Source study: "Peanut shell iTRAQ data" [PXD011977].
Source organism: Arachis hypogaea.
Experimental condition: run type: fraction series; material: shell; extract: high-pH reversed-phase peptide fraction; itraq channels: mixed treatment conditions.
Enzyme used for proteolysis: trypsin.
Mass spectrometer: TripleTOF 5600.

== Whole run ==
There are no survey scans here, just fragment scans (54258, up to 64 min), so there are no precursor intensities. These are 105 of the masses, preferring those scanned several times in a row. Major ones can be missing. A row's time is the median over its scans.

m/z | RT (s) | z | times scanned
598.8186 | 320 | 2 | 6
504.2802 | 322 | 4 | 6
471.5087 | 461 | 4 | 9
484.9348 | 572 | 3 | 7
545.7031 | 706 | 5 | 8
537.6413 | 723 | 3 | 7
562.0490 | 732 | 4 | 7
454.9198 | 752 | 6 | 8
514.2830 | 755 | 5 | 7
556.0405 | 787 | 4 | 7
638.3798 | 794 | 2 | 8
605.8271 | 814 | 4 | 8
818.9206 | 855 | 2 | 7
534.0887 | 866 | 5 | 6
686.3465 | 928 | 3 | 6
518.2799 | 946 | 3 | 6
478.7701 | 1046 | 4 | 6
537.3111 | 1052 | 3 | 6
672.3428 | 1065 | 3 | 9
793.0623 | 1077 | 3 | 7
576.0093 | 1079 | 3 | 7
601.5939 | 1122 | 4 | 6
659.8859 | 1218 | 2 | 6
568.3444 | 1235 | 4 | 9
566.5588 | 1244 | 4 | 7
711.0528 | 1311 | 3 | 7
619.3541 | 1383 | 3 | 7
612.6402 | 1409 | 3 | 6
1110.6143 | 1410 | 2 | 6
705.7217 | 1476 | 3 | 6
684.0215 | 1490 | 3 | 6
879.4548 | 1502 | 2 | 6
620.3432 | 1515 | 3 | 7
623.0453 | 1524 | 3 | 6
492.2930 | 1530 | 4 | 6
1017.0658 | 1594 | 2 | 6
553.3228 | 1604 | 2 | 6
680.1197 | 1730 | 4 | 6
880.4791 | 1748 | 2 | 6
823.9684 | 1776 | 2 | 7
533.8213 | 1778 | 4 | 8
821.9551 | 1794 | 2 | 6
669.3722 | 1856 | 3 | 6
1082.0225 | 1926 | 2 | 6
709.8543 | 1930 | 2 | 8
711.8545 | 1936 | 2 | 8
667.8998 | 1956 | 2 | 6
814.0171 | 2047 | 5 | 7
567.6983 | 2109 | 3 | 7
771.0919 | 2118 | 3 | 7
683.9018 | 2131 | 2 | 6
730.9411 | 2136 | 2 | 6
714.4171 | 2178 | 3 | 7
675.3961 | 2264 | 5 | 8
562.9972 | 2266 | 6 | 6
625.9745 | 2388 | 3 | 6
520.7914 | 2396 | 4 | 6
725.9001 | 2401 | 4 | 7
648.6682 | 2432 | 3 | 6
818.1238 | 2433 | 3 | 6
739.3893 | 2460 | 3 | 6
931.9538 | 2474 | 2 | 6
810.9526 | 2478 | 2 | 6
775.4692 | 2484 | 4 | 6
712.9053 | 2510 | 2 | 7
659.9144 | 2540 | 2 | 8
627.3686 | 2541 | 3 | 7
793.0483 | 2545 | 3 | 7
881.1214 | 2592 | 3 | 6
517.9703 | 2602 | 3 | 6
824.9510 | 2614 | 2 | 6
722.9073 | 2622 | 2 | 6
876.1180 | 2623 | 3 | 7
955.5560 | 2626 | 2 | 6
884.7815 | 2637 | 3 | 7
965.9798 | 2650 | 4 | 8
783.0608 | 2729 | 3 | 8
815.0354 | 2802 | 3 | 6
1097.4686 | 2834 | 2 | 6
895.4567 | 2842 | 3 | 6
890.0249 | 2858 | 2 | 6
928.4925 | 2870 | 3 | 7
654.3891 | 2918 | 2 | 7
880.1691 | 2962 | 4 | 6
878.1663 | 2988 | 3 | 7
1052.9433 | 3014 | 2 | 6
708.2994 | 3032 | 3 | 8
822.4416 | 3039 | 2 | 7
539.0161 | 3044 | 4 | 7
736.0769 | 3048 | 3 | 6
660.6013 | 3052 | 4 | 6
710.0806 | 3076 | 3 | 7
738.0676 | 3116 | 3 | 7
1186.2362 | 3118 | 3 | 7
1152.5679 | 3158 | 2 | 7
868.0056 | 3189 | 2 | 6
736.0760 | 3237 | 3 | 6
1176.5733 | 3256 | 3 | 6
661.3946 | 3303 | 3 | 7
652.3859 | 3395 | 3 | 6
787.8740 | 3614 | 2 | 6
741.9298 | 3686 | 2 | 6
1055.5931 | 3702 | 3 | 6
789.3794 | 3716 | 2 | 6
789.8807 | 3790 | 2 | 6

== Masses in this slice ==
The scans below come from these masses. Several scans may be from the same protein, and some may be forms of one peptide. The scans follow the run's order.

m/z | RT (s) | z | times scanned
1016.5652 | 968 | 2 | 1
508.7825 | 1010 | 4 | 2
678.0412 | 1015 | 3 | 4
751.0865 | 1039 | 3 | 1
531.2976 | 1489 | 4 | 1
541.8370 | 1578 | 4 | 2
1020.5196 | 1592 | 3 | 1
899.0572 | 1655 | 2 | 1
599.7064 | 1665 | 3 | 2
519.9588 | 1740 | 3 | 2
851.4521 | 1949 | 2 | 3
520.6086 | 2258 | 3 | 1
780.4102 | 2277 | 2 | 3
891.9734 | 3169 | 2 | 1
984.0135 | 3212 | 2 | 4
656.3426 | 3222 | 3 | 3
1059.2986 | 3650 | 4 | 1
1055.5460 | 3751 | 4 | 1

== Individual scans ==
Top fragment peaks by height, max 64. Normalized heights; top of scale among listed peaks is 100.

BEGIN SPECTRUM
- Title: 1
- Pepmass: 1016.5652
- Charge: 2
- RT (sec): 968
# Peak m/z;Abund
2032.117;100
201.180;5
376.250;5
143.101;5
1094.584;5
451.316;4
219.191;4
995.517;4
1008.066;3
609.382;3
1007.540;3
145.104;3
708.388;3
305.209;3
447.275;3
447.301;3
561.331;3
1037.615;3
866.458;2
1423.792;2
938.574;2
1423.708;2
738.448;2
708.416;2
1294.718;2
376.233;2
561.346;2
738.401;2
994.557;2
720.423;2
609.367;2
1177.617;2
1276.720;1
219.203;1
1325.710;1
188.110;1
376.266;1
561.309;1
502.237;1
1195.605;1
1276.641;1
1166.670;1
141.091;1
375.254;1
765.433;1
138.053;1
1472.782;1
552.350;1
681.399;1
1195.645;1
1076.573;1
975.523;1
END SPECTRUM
ID: (+304.21)-AANFGTEVTVEGTK(+304.21) - almost certain, 99%
Protein: Seed biotin-containing protein SBP65 (Ahy_B08g093365, A0A444Y5Y0)
Ion assignments: 451.316 -> y1 | 609.382 -> y3 | 1037.615 -> y7 | 1166.670 -> y8 | 376.250 -> b1 | 561.331 -> b3 | 708.388 -> b4 | 765.433 -> b5 | 866.458 -> b6 | 995.517 -> b7 | 1094.584 -> b8 | 1195.645 -> b9 | 1294.718 -> b10 | 720.423 -> y4-H2O | 1076.573 -> b8-H2O | 1177.617 -> b9-H2O | 1007.540 -> parent-H2O++ | 1008.066 -> parent-NH3++ | 2032.117 -> parent

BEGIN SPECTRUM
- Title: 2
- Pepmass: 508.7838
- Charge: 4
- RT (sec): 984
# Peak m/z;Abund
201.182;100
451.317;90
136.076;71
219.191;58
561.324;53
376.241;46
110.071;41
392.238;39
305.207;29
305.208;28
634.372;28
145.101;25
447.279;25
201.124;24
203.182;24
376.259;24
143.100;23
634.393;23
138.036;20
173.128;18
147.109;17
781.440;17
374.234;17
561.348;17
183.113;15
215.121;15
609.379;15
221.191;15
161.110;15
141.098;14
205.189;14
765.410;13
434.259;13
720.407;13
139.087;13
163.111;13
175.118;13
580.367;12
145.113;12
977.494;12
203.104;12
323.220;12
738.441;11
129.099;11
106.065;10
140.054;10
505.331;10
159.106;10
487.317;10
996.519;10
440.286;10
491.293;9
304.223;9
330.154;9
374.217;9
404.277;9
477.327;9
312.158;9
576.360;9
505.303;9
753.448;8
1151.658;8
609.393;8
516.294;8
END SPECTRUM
Same neutral mass as scan 1, at another charge and at about the same time. Shared peaks include scan 1's b1, b3, y1 and y3.
ID: (+304.21)-AANFGTEVTVEGTK(+304.21) - highly likely, 90%
Protein: Seed biotin-containing protein SBP65 (Ahy_B08g093365, A0A444Y5Y0)
Ion assignments: 451.317 -> y1 | 609.393 -> y3 | 738.441 -> y4 | 376.241 -> b1 | 447.279 -> b2 | 561.324 -> b3 | 765.410 -> b5 | 720.407 -> y4-H2O | 977.494 -> b7-H2O | 305.208 -> whole tag

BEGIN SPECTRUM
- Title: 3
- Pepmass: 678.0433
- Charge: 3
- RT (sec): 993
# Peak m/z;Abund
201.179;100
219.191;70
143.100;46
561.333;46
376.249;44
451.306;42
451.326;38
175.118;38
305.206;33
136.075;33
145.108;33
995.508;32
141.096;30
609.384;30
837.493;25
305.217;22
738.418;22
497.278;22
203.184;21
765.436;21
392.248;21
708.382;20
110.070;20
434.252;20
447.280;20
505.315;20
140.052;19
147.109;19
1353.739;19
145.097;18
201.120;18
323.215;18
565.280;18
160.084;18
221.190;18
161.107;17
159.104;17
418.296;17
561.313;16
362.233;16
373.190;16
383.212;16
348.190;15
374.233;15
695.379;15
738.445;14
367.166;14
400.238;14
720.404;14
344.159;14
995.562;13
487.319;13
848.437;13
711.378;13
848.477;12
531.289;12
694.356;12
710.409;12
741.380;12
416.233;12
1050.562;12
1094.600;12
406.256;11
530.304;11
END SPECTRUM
The same neutral mass as scan 2, in a different charge state and at about the same time. Recurring here: that scan's b1, b2, b3, y1 and y3.
ID: (+304.21)-AANFGTEVTVEGTK(+304.21) - almost certain, 99%
Protein: Seed biotin-containing protein SBP65 (Ahy_B08g093365, A0A444Y5Y0)
Ion assignments: 451.326 -> y1 | 609.384 -> y3 | 738.418 -> y4 | 837.493 -> y5 | 376.249 -> b1 | 447.280 -> b2 | 561.333 -> b3 | 995.508 -> b7 | 1094.600 -> b8

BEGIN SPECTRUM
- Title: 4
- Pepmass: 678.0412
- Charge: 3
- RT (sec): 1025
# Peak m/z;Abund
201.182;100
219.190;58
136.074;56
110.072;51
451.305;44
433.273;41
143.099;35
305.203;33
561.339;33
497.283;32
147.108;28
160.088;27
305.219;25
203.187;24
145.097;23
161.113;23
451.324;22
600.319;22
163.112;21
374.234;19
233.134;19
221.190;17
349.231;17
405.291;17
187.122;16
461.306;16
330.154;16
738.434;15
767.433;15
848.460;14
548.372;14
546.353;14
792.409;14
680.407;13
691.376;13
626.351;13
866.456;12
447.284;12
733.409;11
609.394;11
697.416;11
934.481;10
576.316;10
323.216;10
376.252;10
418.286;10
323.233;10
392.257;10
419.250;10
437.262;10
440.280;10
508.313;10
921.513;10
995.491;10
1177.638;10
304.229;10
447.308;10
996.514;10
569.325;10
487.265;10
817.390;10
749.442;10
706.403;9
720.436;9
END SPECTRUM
The same neutral mass as scan 2, in a different charge state. Recurring here: that scan's b2, y1, y3 and y4.
ID: (+304.21)-AANFGTEVTVEGTK(+304.21) - almost certain, 99%
Protein: Seed biotin-containing protein SBP65 (Ahy_B08g093365, A0A444Y5Y0)
Ion assignments: 451.324 -> y1 | 609.394 -> y3 | 305.203 -> y3++ | 738.434 -> y4 | 419.250 -> y5++ | 376.252 -> b1 | 447.284 -> b2 | 561.339 -> b3 | 866.456 -> b6 | 995.491 -> b7 | 720.436 -> y4-H2O | 921.513 -> y6-NH3 | 691.376 -> b4-NH3 | 848.460 -> b6-H2O | 1177.638 -> b9-H2O

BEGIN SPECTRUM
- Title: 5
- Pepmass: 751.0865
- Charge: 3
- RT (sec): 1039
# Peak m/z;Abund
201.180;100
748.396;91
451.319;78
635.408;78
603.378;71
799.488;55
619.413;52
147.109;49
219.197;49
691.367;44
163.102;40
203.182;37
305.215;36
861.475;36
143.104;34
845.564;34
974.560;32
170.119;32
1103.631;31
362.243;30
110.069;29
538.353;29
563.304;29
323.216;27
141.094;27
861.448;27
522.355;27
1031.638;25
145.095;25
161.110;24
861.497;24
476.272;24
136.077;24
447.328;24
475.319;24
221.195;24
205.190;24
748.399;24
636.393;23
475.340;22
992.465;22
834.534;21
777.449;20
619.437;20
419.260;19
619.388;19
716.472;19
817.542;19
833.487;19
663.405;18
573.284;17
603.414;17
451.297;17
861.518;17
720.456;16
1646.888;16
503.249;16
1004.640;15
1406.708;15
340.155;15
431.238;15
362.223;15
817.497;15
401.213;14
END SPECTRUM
ID: (+304.21)-GNSQGLLESSEPLPSK(+304.21) - almost certain, 99%
Protein: Lethal giant larvae (Lgl)-like C-terminal domain-containing protein (Ahy_B10g100368, A0A444WWA9)
Ion assignments: 451.319 -> y1 | 538.353 -> y2 | 635.408 -> y3 | 476.272 -> b2 | 563.304 -> b3 | 691.367 -> b4 | 748.396 -> b5 | 861.475 -> b6 | 974.560 -> b7 | 1406.708 -> b11 | 305.215 -> whole tag

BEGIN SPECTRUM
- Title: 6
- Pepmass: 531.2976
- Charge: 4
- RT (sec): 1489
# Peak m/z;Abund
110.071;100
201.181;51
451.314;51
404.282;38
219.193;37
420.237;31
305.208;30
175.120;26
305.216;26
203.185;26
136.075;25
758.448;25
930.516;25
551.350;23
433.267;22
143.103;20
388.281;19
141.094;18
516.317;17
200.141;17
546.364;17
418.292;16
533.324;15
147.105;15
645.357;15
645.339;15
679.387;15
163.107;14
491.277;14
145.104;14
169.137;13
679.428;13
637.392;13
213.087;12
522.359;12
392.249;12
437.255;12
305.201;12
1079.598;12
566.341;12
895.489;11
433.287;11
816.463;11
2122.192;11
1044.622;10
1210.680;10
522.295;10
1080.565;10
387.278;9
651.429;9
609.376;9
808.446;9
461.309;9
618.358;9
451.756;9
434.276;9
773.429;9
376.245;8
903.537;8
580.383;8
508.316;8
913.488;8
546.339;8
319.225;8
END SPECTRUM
ID: (+304.21)-VFQHNIPSHLEEVLR - almost certain, 99%
Protein: Aminotransferase class I/classII large domain-containing protein (Ahy_A06g029537, A0A445CTH3)
Ion assignments: 175.120 -> y1 | 387.278 -> y3 | 516.317 -> y4 | 645.357 -> y5 | 758.448 -> y6 | 895.489 -> y7 | 1079.598 -> y9 | 404.282 -> b1 | 551.350 -> b2 | 816.463 -> b4 | 930.516 -> b5 | 522.295 -> b6++ | 645.339 -> y11-NH3++ | 913.488 -> b5-NH3 | 110.071 -> imm(H) | 305.216 -> whole tag

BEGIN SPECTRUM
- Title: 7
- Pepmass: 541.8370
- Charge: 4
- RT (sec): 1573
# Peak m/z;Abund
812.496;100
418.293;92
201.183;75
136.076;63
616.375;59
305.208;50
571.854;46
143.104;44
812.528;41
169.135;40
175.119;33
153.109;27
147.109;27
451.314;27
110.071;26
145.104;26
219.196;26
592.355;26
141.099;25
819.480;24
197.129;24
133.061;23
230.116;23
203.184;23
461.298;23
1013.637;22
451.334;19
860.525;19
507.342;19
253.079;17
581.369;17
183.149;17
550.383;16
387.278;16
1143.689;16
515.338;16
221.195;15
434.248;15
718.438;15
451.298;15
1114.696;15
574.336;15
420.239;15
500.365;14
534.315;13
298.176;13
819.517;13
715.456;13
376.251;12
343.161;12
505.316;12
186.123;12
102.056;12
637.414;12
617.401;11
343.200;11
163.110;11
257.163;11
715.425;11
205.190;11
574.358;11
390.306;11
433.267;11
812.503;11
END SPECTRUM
ID: (+304.21)-LYK(+304.21)EPIPVTQLVR - almost certain, 99%
Protein: Proteasome alpha-type subunits domain-containing protein (Ahy_A07g036828, A0A445CH21)
Ion assignments: 175.119 -> y1 | 387.278 -> y3 | 515.338 -> y4 | 616.375 -> y5 | 715.456 -> y6 | 812.496 -> y7 | 418.293 -> b1 | 581.369 -> b2 | 507.342 -> b3++ | 571.854 -> b4++ | 257.163 -> y2-NH3 | 390.306 -> a1 | 298.176 -> internal PVT | 343.200 -> internal TQL | 102.056 -> imm(E) | 136.076 -> imm(Y)

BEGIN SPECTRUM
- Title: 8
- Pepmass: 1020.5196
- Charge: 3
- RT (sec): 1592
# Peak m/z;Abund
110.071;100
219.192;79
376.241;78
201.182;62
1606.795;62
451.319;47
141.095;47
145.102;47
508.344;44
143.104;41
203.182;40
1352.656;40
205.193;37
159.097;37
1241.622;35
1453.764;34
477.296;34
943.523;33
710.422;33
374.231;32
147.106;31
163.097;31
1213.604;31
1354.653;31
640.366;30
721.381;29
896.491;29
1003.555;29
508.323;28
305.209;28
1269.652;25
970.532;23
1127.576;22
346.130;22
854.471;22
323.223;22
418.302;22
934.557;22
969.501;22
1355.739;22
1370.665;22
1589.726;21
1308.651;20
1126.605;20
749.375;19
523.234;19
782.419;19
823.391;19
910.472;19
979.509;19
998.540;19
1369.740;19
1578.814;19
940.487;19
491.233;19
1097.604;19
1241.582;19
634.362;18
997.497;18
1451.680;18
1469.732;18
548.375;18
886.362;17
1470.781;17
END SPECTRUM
ID: (+304.21)-ATYTLNEDGTVHVLN(+0.98)ETWSDGK(+304.21) - more likely than not, 80%
Protein: Lipocalin/cytosolic fatty-acid binding domain-containing protein (Ahy_A01g001344, A0A445EMX2), if the peptide is right
Ion assignments: 451.319 -> y1 | 508.344 -> y2 | 896.491 -> y5 | 1241.582 -> y8 | 1354.653 -> y9 | 1453.764 -> y10 | 477.296 -> b2 | 640.366 -> b3 | 1370.665 -> b10 | 1469.732 -> b11 | 1606.795 -> b12 | 979.509 -> y6-H2O | 1352.656 -> b10-H2O | 110.071 -> imm(H)

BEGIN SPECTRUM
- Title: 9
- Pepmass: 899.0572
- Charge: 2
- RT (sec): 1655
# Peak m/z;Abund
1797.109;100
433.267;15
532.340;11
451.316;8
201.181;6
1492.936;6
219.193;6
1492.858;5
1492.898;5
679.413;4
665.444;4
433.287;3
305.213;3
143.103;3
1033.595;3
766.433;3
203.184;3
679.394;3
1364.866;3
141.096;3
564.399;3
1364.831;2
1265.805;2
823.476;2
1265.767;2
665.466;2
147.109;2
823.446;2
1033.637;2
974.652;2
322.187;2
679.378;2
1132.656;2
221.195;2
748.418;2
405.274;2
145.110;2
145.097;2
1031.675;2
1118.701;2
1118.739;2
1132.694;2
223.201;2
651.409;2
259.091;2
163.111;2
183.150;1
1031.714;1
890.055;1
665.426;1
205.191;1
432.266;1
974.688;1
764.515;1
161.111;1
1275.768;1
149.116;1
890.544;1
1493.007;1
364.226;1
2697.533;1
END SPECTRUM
ID: (+304.21)-QVFSGPIVTLK(+304.21) - almost certain, 99%
Protein: 4-hydroxy-4-methyl-2-oxoglutarate aldolase (Ahy_B04g073672, A0A444ZR08)
Ion assignments: 451.316 -> y1 | 564.399 -> y2 | 665.444 -> y3 | 764.515 -> y4 | 974.652 -> y6 | 1031.675 -> y7 | 1118.701 -> y8 | 1265.767 -> y9 | 1364.831 -> y10 | 433.267 -> b1 | 532.340 -> b2 | 679.413 -> b3 | 766.433 -> b4 | 823.476 -> b5 | 1033.595 -> b7 | 1132.656 -> b8 | 748.418 -> b4-H2O | 405.274 -> a1 | 651.409 -> a3 | 890.055 -> parent-H2O++ | 890.544 -> parent-NH3++ | 1797.109 -> parent | 305.213 -> whole tag

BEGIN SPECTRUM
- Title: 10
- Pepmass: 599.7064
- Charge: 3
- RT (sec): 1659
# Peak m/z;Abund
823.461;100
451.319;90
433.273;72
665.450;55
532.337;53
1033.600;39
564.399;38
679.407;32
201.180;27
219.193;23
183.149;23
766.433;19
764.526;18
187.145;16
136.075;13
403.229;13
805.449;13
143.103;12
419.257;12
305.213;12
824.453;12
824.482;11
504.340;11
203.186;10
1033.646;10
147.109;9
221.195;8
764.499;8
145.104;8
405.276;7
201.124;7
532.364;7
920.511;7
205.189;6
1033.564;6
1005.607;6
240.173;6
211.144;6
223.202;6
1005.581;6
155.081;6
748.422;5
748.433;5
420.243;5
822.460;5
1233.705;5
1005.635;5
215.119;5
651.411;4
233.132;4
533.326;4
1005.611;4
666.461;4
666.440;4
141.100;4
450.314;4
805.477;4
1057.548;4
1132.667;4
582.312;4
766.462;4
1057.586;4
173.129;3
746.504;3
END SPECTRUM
The same neutral mass as scan 9, in a different charge state and at about the same time. The peaks in common include scan 9's b4, b5, b7, b8, y1, y2, y3 and y4.
ID: (+304.21)-QVFSGPIVTLK(+304.21) - almost certain, 99%
Protein: 4-hydroxy-4-methyl-2-oxoglutarate aldolase (Ahy_B04g073672, A0A444ZR08)
Ion assignments: 451.319 -> y1 | 564.399 -> y2 | 665.450 -> y3 | 764.526 -> y4 | 433.273 -> b1 | 532.337 -> b2 | 679.407 -> b3 | 766.433 -> b4 | 823.461 -> b5 | 920.511 -> b6 | 1033.600 -> b7 | 1132.667 -> b8 | 1233.705 -> b9 | 746.504 -> y4-H2O | 748.433 -> b4-H2O | 805.449 -> b5-H2O | 405.276 -> a1 | 504.340 -> a2 | 651.411 -> a3 | 1005.607 -> a7 | 155.081 -> internal GP | 173.129 -> internal VT-CO | 183.149 -> internal PI-CO | 201.124 -> internal VT | 211.144 -> internal PI | 305.213 -> whole tag

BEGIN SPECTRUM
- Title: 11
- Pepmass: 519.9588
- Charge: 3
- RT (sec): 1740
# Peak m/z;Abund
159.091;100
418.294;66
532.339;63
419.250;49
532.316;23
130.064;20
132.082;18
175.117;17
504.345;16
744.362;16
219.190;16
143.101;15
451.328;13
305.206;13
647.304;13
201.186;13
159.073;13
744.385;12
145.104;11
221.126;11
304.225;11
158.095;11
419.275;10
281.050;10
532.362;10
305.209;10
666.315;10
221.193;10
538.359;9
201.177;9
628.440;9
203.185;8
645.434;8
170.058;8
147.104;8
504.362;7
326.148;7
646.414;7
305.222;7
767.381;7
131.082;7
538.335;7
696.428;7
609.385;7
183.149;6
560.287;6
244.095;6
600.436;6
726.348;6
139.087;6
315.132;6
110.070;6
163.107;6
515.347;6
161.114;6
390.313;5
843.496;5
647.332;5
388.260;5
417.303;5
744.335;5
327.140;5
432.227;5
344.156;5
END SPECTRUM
ID: (+304.21)-LPLWPSAENAR - almost certain, 99%
Protein: fructokinase (Ahy_A07g032155, A0A445C634)
Ion assignments: 175.117 -> y1 | 560.287 -> y5 | 647.304 -> y6 | 744.362 -> y7 | 418.294 -> b1 | 515.347 -> b2 | 628.440 -> b3 | 158.095 -> y1-NH3 | 726.348 -> y7-H2O | 600.436 -> a3 | 159.091 -> imm(W)

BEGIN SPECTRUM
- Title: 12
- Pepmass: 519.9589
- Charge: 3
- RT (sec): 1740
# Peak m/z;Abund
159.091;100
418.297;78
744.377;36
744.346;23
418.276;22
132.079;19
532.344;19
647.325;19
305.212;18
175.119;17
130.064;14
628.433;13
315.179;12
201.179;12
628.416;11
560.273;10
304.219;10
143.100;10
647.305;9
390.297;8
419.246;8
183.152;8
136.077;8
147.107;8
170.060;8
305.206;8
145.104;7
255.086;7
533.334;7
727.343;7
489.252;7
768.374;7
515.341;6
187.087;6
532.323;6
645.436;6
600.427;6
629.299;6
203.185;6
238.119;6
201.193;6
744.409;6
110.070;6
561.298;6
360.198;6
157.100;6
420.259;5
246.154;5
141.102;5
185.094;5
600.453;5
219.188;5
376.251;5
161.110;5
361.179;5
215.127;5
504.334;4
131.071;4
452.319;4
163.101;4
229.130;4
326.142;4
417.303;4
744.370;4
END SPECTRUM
The same precursor as scan 11 and at about the same time. Recurring here: that scan's b1, b2, b3, y1, y5, y6 and y7.
ID: (+304.21)-LPLWPSAENAR - almost certain, 99%
Protein: fructokinase (Ahy_A07g032155, A0A445C634)
Ion assignments: 175.119 -> y1 | 246.154 -> y2 | 360.198 -> y3 | 560.273 -> y5 | 647.305 -> y6 | 744.370 -> y7 | 418.297 -> b1 | 515.341 -> b2 | 628.433 -> b3 | 229.130 -> y2-NH3 | 629.299 -> y6-H2O | 727.343 -> y7-NH3 | 390.297 -> a1 | 600.427 -> a3 | 159.091 -> imm(W) | 305.212 -> whole tag

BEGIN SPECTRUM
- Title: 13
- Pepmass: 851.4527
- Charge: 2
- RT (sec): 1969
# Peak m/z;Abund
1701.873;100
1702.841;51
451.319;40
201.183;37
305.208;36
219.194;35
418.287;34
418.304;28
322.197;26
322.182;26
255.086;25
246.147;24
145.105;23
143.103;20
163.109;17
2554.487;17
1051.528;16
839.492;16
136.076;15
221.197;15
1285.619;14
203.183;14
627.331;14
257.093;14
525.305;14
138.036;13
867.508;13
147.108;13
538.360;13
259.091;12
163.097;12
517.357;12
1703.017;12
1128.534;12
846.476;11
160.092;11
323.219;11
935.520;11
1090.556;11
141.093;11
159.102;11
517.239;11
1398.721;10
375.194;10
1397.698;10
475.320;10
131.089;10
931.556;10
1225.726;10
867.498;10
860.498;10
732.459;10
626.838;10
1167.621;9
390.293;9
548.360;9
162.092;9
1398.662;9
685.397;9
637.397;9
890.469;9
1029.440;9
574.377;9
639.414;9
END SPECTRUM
ID: (+304.21)-IGVVYSGMGPDFR - about even, 45%
Protein: Proteasome alpha-type subunits domain-containing protein (Ahy_A07g036828, A0A445CH21), if the peptide is right
Ion assignments: 322.182 -> y2 | 1029.440 -> y9 | 1128.534 -> y10 | 418.304 -> b1 | 475.320 -> b2 | 574.377 -> b3 | 517.239 -> y4-NH3 | 136.076 -> imm(Y)

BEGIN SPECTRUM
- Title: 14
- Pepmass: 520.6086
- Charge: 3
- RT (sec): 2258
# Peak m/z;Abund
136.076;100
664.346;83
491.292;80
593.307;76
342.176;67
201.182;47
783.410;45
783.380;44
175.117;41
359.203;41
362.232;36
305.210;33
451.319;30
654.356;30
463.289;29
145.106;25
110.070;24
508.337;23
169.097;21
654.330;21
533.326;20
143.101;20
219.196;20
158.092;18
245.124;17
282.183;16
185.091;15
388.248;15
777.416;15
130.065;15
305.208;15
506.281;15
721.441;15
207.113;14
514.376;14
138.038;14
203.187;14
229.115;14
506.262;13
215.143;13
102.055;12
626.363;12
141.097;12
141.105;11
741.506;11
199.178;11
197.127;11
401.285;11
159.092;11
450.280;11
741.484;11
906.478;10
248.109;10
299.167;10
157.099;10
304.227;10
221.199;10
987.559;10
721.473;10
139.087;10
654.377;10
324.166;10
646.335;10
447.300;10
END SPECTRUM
ID: (+304.21)-WYEIASFPSR - almost certain, 99%
Protein: Lipocalin/cytosolic fatty-acid binding domain-containing protein (Ahy_A01g001344, A0A445EMX2)
Ion assignments: 175.117 -> y1 | 359.203 -> y3 | 506.281 -> y4 | 593.307 -> y5 | 664.346 -> y6 | 777.416 -> y7 | 906.478 -> y8 | 491.292 -> b1 | 654.356 -> b2 | 783.410 -> b3 | 158.092 -> y1-NH3 | 245.124 -> y2-NH3 | 342.176 -> y3-NH3 | 646.335 -> y6-H2O | 324.166 -> y6-NH3++ | 463.289 -> a1 | 626.363 -> a2 | 157.099 -> internal PS-CO | 185.091 -> internal PS | 102.055 -> imm(E) | 136.076 -> imm(Y) | 159.092 -> imm(W)

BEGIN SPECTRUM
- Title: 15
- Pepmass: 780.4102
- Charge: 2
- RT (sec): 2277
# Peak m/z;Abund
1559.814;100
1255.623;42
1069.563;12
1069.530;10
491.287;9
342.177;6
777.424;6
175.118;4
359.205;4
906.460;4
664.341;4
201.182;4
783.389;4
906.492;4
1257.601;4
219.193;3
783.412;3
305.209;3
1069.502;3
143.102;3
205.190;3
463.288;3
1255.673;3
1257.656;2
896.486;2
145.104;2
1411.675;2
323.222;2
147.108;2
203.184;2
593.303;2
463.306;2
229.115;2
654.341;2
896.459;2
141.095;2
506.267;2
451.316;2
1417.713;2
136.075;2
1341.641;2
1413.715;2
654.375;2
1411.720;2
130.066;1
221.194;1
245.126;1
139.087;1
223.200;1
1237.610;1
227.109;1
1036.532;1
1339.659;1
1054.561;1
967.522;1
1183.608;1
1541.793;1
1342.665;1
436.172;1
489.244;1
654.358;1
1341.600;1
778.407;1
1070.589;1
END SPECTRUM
Same neutral mass as scan 14, in a different charge state and at about the same time. The peaks in common include scan 14's b1, b2, y1, y3, y5, y6, y7 and y8.
ID: (+304.21)-WYEIASFPSR - almost certain, 99%
Protein: Lipocalin/cytosolic fatty-acid binding domain-containing protein (Ahy_A01g001344, A0A445EMX2)
Ion assignments: 175.118 -> y1 | 359.205 -> y3 | 506.267 -> y4 | 593.303 -> y5 | 664.341 -> y6 | 777.424 -> y7 | 906.460 -> y8 | 1069.530 -> y9 | 491.287 -> b1 | 654.358 -> b2 | 783.389 -> b3 | 896.486 -> b4 | 967.522 -> b5 | 1054.561 -> b6 | 245.126 -> y2-NH3 | 342.177 -> y3-NH3 | 489.244 -> y4-NH3 | 1036.532 -> b6-H2O | 1183.608 -> b7-H2O | 463.306 -> a1 | 1559.814 -> parent | 136.075 -> imm(Y)

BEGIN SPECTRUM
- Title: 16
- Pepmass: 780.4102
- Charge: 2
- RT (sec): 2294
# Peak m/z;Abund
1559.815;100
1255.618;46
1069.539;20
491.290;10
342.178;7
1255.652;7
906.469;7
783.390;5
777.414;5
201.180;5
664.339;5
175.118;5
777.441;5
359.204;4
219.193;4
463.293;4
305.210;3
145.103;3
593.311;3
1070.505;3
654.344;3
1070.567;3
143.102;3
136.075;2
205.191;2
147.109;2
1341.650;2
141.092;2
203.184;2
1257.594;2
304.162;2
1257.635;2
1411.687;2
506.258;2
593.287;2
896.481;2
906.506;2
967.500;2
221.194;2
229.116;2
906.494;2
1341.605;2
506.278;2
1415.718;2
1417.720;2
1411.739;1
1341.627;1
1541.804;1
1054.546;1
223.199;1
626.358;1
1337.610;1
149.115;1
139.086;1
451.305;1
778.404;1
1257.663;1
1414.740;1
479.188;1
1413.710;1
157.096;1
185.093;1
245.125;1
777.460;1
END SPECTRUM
Same precursor as scan 15 and at about the same time. Recurring here: scan 15's y1, y3, y4, y5, y6, y7, y8 and y9.
ID: (+304.21)-WYEIASFPSR - almost certain, 99%
Protein: Lipocalin/cytosolic fatty-acid binding domain-containing protein (Ahy_A01g001344, A0A445EMX2)
Ion assignments: 175.118 -> y1 | 359.204 -> y3 | 506.278 -> y4 | 593.311 -> y5 | 664.339 -> y6 | 777.414 -> y7 | 906.469 -> y8 | 1069.539 -> y9 | 491.290 -> b1 | 654.344 -> b2 | 783.390 -> b3 | 896.481 -> b4 | 967.500 -> b5 | 1054.546 -> b6 | 245.125 -> y2-NH3 | 342.178 -> y3-NH3 | 463.293 -> a1 | 626.358 -> a2 | 1559.815 -> parent | 136.075 -> imm(Y) | 305.210 -> whole tag

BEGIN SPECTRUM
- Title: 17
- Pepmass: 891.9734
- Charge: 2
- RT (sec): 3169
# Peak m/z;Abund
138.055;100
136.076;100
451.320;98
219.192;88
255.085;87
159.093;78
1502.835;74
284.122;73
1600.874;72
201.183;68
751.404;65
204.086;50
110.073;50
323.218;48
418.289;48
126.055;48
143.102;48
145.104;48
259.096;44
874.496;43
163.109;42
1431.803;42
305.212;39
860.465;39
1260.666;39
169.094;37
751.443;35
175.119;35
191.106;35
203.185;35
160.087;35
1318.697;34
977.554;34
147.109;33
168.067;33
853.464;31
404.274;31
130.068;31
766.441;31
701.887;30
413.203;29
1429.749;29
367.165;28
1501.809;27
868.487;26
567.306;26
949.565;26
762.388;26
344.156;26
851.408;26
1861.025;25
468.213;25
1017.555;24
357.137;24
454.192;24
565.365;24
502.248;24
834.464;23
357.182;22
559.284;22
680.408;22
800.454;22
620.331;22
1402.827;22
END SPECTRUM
ID: no confident match

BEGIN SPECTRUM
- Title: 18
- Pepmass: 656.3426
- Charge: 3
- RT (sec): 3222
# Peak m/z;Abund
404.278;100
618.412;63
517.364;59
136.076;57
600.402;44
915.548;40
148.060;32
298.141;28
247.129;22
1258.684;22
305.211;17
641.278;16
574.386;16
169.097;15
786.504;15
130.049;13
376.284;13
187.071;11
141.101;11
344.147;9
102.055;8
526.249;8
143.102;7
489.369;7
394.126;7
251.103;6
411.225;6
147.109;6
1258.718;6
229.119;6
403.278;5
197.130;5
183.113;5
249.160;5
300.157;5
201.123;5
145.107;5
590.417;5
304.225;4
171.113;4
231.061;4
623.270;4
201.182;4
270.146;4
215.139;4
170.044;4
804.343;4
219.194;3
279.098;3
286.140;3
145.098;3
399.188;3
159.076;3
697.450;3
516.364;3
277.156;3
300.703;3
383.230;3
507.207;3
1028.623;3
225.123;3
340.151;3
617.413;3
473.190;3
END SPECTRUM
ID: (+304.21)-VLTPAEIDDYLGEVE - almost certain, 99%
Protein: Proteasome alpha-type subunits domain-containing protein (Ahy_A07g036828, A0A445CH21)
Ion assignments: 148.060 -> y1 | 247.129 -> y2 | 404.278 -> b1 | 517.364 -> b2 | 618.412 -> b3 | 786.504 -> b5 | 915.548 -> b6 | 1028.623 -> b7 | 1258.684 -> b9 | 130.049 -> y1-H2O | 229.119 -> y2-H2O | 600.402 -> b3-H2O | 697.450 -> b4-H2O | 376.284 -> a1 | 489.369 -> a2 | 590.417 -> a3 | 141.101 -> internal PA-CO | 159.076 -> internal GE-CO | 169.097 -> internal PA | 171.113 -> internal LG | 187.071 -> internal GE | 197.130 -> internal LT-H2O | 215.139 -> internal LT | 231.061 -> internal DD | 249.160 -> internal YL-CO | 251.103 -> internal DY-CO | 270.146 -> internal TPA | 277.156 -> internal YL | 279.098 -> internal DY | 286.140 -> internal GEV | 298.141 -> internal PAE | 300.157 -> internal LGE | 344.147 -> internal IDD | 383.230 -> internal LTPA | 394.126 -> internal DDY | 399.188 -> internal TPAE | 411.225 -> internal PAEI | 473.190 -> internal EIDD | 507.207 -> internal IDDY | 526.249 -> internal PAEID | 641.278 -> internal PAEIDD | 102.055 -> imm(E) | 136.076 -> imm(Y) | 305.211 -> whole tag

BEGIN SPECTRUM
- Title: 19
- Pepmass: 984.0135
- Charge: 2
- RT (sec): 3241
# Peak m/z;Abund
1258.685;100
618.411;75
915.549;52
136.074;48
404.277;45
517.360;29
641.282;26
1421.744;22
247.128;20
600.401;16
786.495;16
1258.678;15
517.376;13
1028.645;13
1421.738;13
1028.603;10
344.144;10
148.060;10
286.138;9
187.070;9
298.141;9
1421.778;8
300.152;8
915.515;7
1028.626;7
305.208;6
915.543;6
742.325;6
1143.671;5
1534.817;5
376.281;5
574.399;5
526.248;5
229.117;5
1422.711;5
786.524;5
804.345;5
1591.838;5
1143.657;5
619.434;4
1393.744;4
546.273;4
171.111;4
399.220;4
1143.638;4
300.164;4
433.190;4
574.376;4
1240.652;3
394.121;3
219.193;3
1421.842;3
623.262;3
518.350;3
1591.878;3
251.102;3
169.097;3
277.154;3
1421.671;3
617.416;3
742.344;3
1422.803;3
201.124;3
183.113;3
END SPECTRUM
The same neutral mass as scan 18, in a different charge state and at about the same time. Shared peaks include scan 18's b2, b3, b5, b6, b7, b9, y1 and y2.
ID: (+304.21)-VLTPAEIDDYLGEVE - almost certain, 99%
Protein: Proteasome alpha-type subunits domain-containing protein (Ahy_A07g036828, A0A445CH21)
Ion assignments: 148.060 -> y1 | 247.128 -> y2 | 433.190 -> y4 | 546.273 -> y5 | 404.277 -> b1 | 517.360 -> b2 | 618.411 -> b3 | 786.495 -> b5 | 915.543 -> b6 | 1028.626 -> b7 | 1143.657 -> b8 | 1258.685 -> b9 | 1421.744 -> b10 | 1534.817 -> b11 | 1591.838 -> b12 | 229.117 -> y2-H2O | 600.401 -> b3-H2O | 1240.652 -> b9-H2O | 376.281 -> a1 | 1393.744 -> a10 | 169.097 -> internal PA | 171.111 -> internal LG | 187.070 -> internal GE | 277.154 -> internal YL | 286.138 -> internal GEV | 300.152 -> internal LGE | 344.144 -> internal IDD | 394.121 -> internal DDY | 399.220 -> internal LGEV | 526.248 -> internal PAEID | 136.074 -> imm(Y)

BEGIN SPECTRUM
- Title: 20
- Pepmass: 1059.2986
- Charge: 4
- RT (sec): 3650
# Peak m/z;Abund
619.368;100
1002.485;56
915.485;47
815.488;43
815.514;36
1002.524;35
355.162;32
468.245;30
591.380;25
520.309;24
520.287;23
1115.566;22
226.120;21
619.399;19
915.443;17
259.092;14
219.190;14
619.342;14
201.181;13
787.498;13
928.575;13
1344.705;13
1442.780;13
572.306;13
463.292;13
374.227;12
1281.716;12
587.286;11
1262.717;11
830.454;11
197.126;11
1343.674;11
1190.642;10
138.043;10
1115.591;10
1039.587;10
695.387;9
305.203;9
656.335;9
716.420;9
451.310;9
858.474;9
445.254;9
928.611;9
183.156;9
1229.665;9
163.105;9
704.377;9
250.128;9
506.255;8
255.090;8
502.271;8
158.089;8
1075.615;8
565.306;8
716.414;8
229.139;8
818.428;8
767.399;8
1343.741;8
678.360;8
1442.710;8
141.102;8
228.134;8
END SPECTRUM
ID: (+304.21)-SAGVPVIFDAGGM(+15.99)DSPIPQELLNYVDILSPNETELGR - highly likely, 90%
Protein: Ribokinase (Ahy_B08g091990, A0A444Y2Z5)
Ion assignments: 915.443 -> y8 | 1002.485 -> y9 | 1115.566 -> y10 | 1343.674 -> y12 | 520.309 -> b3 | 619.368 -> b4 | 716.420 -> b5 | 815.488 -> b6 | 928.575 -> b7 | 787.498 -> a6 | 228.134 -> internal AGV | 355.162 -> internal PQE | 468.245 -> internal IPQE | 572.306 -> internal PVIFD

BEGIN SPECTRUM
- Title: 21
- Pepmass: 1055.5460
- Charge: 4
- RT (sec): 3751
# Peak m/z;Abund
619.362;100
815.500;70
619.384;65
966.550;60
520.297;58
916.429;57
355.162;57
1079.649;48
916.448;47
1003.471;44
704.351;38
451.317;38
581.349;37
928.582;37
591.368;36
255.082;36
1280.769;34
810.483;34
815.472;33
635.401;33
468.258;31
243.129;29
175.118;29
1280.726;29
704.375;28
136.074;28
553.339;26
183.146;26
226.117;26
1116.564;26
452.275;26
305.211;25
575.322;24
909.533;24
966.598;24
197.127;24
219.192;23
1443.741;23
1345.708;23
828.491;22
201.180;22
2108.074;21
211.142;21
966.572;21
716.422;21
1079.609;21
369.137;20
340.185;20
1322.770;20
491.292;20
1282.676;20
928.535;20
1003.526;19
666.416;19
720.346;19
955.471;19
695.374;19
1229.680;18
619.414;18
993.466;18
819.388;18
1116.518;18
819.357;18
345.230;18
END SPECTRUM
Against scan 20, the neutral mass is about 15.01 Da lighter. Recurring here: scan 20's b3, b4, b5, b6 and b7.
ID: (+304.21)-SAGVPVIFDAGGMDSPIPQELLNYVDILSPN(+0.98)ETELGR - highly likely, 90%
Protein: Ribokinase (Ahy_B08g091990, A0A444Y2Z5)
Ion assignments: 175.118 -> y1 | 345.230 -> y3 | 575.322 -> y5 | 704.351 -> y6 | 819.388 -> y7 | 916.429 -> y8 | 1003.471 -> y9 | 1116.564 -> y10 | 1443.741 -> y13 | 520.297 -> b3 | 619.362 -> b4 | 716.422 -> b5 | 815.500 -> b6 | 928.582 -> b7 | 355.162 -> internal PQE | 695.374 -> internal PQELLN | 136.074 -> imm(Y) | 305.211 -> whole tag

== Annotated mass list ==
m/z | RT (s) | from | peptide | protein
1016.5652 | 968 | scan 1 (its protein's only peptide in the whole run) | (+304.21)-AANFGTEVTVEGTK(+304.21) | Seed biotin-containing protein SBP65 (A0A444Y5Y0) (rests on one peptide)
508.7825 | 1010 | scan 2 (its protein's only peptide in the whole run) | (+304.21)-AANFGTEVTVEGTK(+304.21) | Seed biotin-containing protein SBP65 (A0A444Y5Y0) (rests on one peptide)
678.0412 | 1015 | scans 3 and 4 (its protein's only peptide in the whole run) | (+304.21)-AANFGTEVTVEGTK(+304.21) | Seed biotin-containing protein SBP65 (A0A444Y5Y0) (rests on one peptide)
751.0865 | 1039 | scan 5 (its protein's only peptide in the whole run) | (+304.21)-GNSQGLLESSEPLPSK(+304.21) | Lethal giant larvae (Lgl)-like C-terminal domain-containing protein (A0A444WWA9) (rests on one peptide)
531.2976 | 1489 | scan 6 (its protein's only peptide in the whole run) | (+304.21)-VFQHNIPSHLEEVLR | Aminotransferase class I/classII large domain-containing protein (A0A445CTH3) (rests on one peptide)
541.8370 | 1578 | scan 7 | (+304.21)-LYK(+304.21)EPIPVTQLVR | Proteasome alpha-type subunits domain-containing protein (A0A445CH21)
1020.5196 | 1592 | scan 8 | (+304.21)-ATYTLNEDGTVHVLN(+0.98)ETWSDGK(+304.21) (uncertain) | Lipocalin/cytosolic fatty-acid binding domain-containing protein (A0A445EMX2), if the peptide is right
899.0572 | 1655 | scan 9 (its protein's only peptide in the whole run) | (+304.21)-QVFSGPIVTLK(+304.21) | 4-hydroxy-4-methyl-2-oxoglutarate aldolase (A0A444ZR08) (rests on one peptide)
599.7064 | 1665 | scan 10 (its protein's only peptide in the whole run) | (+304.21)-QVFSGPIVTLK(+304.21) | 4-hydroxy-4-methyl-2-oxoglutarate aldolase (A0A444ZR08) (rests on one peptide)
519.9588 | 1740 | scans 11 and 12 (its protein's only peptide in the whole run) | (+304.21)-LPLWPSAENAR | fructokinase (A0A445C634) (rests on one peptide)
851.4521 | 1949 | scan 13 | (+304.21)-IGVVYSGMGPDFR (only a guess) | Proteasome alpha-type subunits domain-containing protein (A0A445CH21), if the peptide is right
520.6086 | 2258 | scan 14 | (+304.21)-WYEIASFPSR | Lipocalin/cytosolic fatty-acid binding domain-containing protein (A0A445EMX2)
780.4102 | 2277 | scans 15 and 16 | (+304.21)-WYEIASFPSR | Lipocalin/cytosolic fatty-acid binding domain-containing protein (A0A445EMX2)
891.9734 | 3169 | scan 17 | unknown | -
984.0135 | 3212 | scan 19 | (+304.21)-VLTPAEIDDYLGEVE | Proteasome alpha-type subunits domain-containing protein (A0A445CH21)
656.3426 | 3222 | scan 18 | (+304.21)-VLTPAEIDDYLGEVE | Proteasome alpha-type subunits domain-containing protein (A0A445CH21)
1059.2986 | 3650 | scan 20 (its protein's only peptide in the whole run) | (+304.21)-SAGVPVIFDAGGM(+15.99)DSPIPQELLNYVDILSPNETELGR | Ribokinase (A0A444Y2Z5) (rests on one peptide)
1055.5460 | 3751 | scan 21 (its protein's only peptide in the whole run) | (+304.21)-SAGVPVIFDAGGMDSPIPQELLNYVDILSPN(+0.98)ETELGR | Ribokinase (A0A444Y2Z5) (rests on one peptide)

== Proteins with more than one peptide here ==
- Scans 7, 18 and 19: 2 peptides of Proteasome alpha-type subunits domain-containing protein (Ahy_A07g036828, A0A445CH21). These scans cover residues 180-192 and 301-315 of its 315 residues. Scan 13 may belong here too.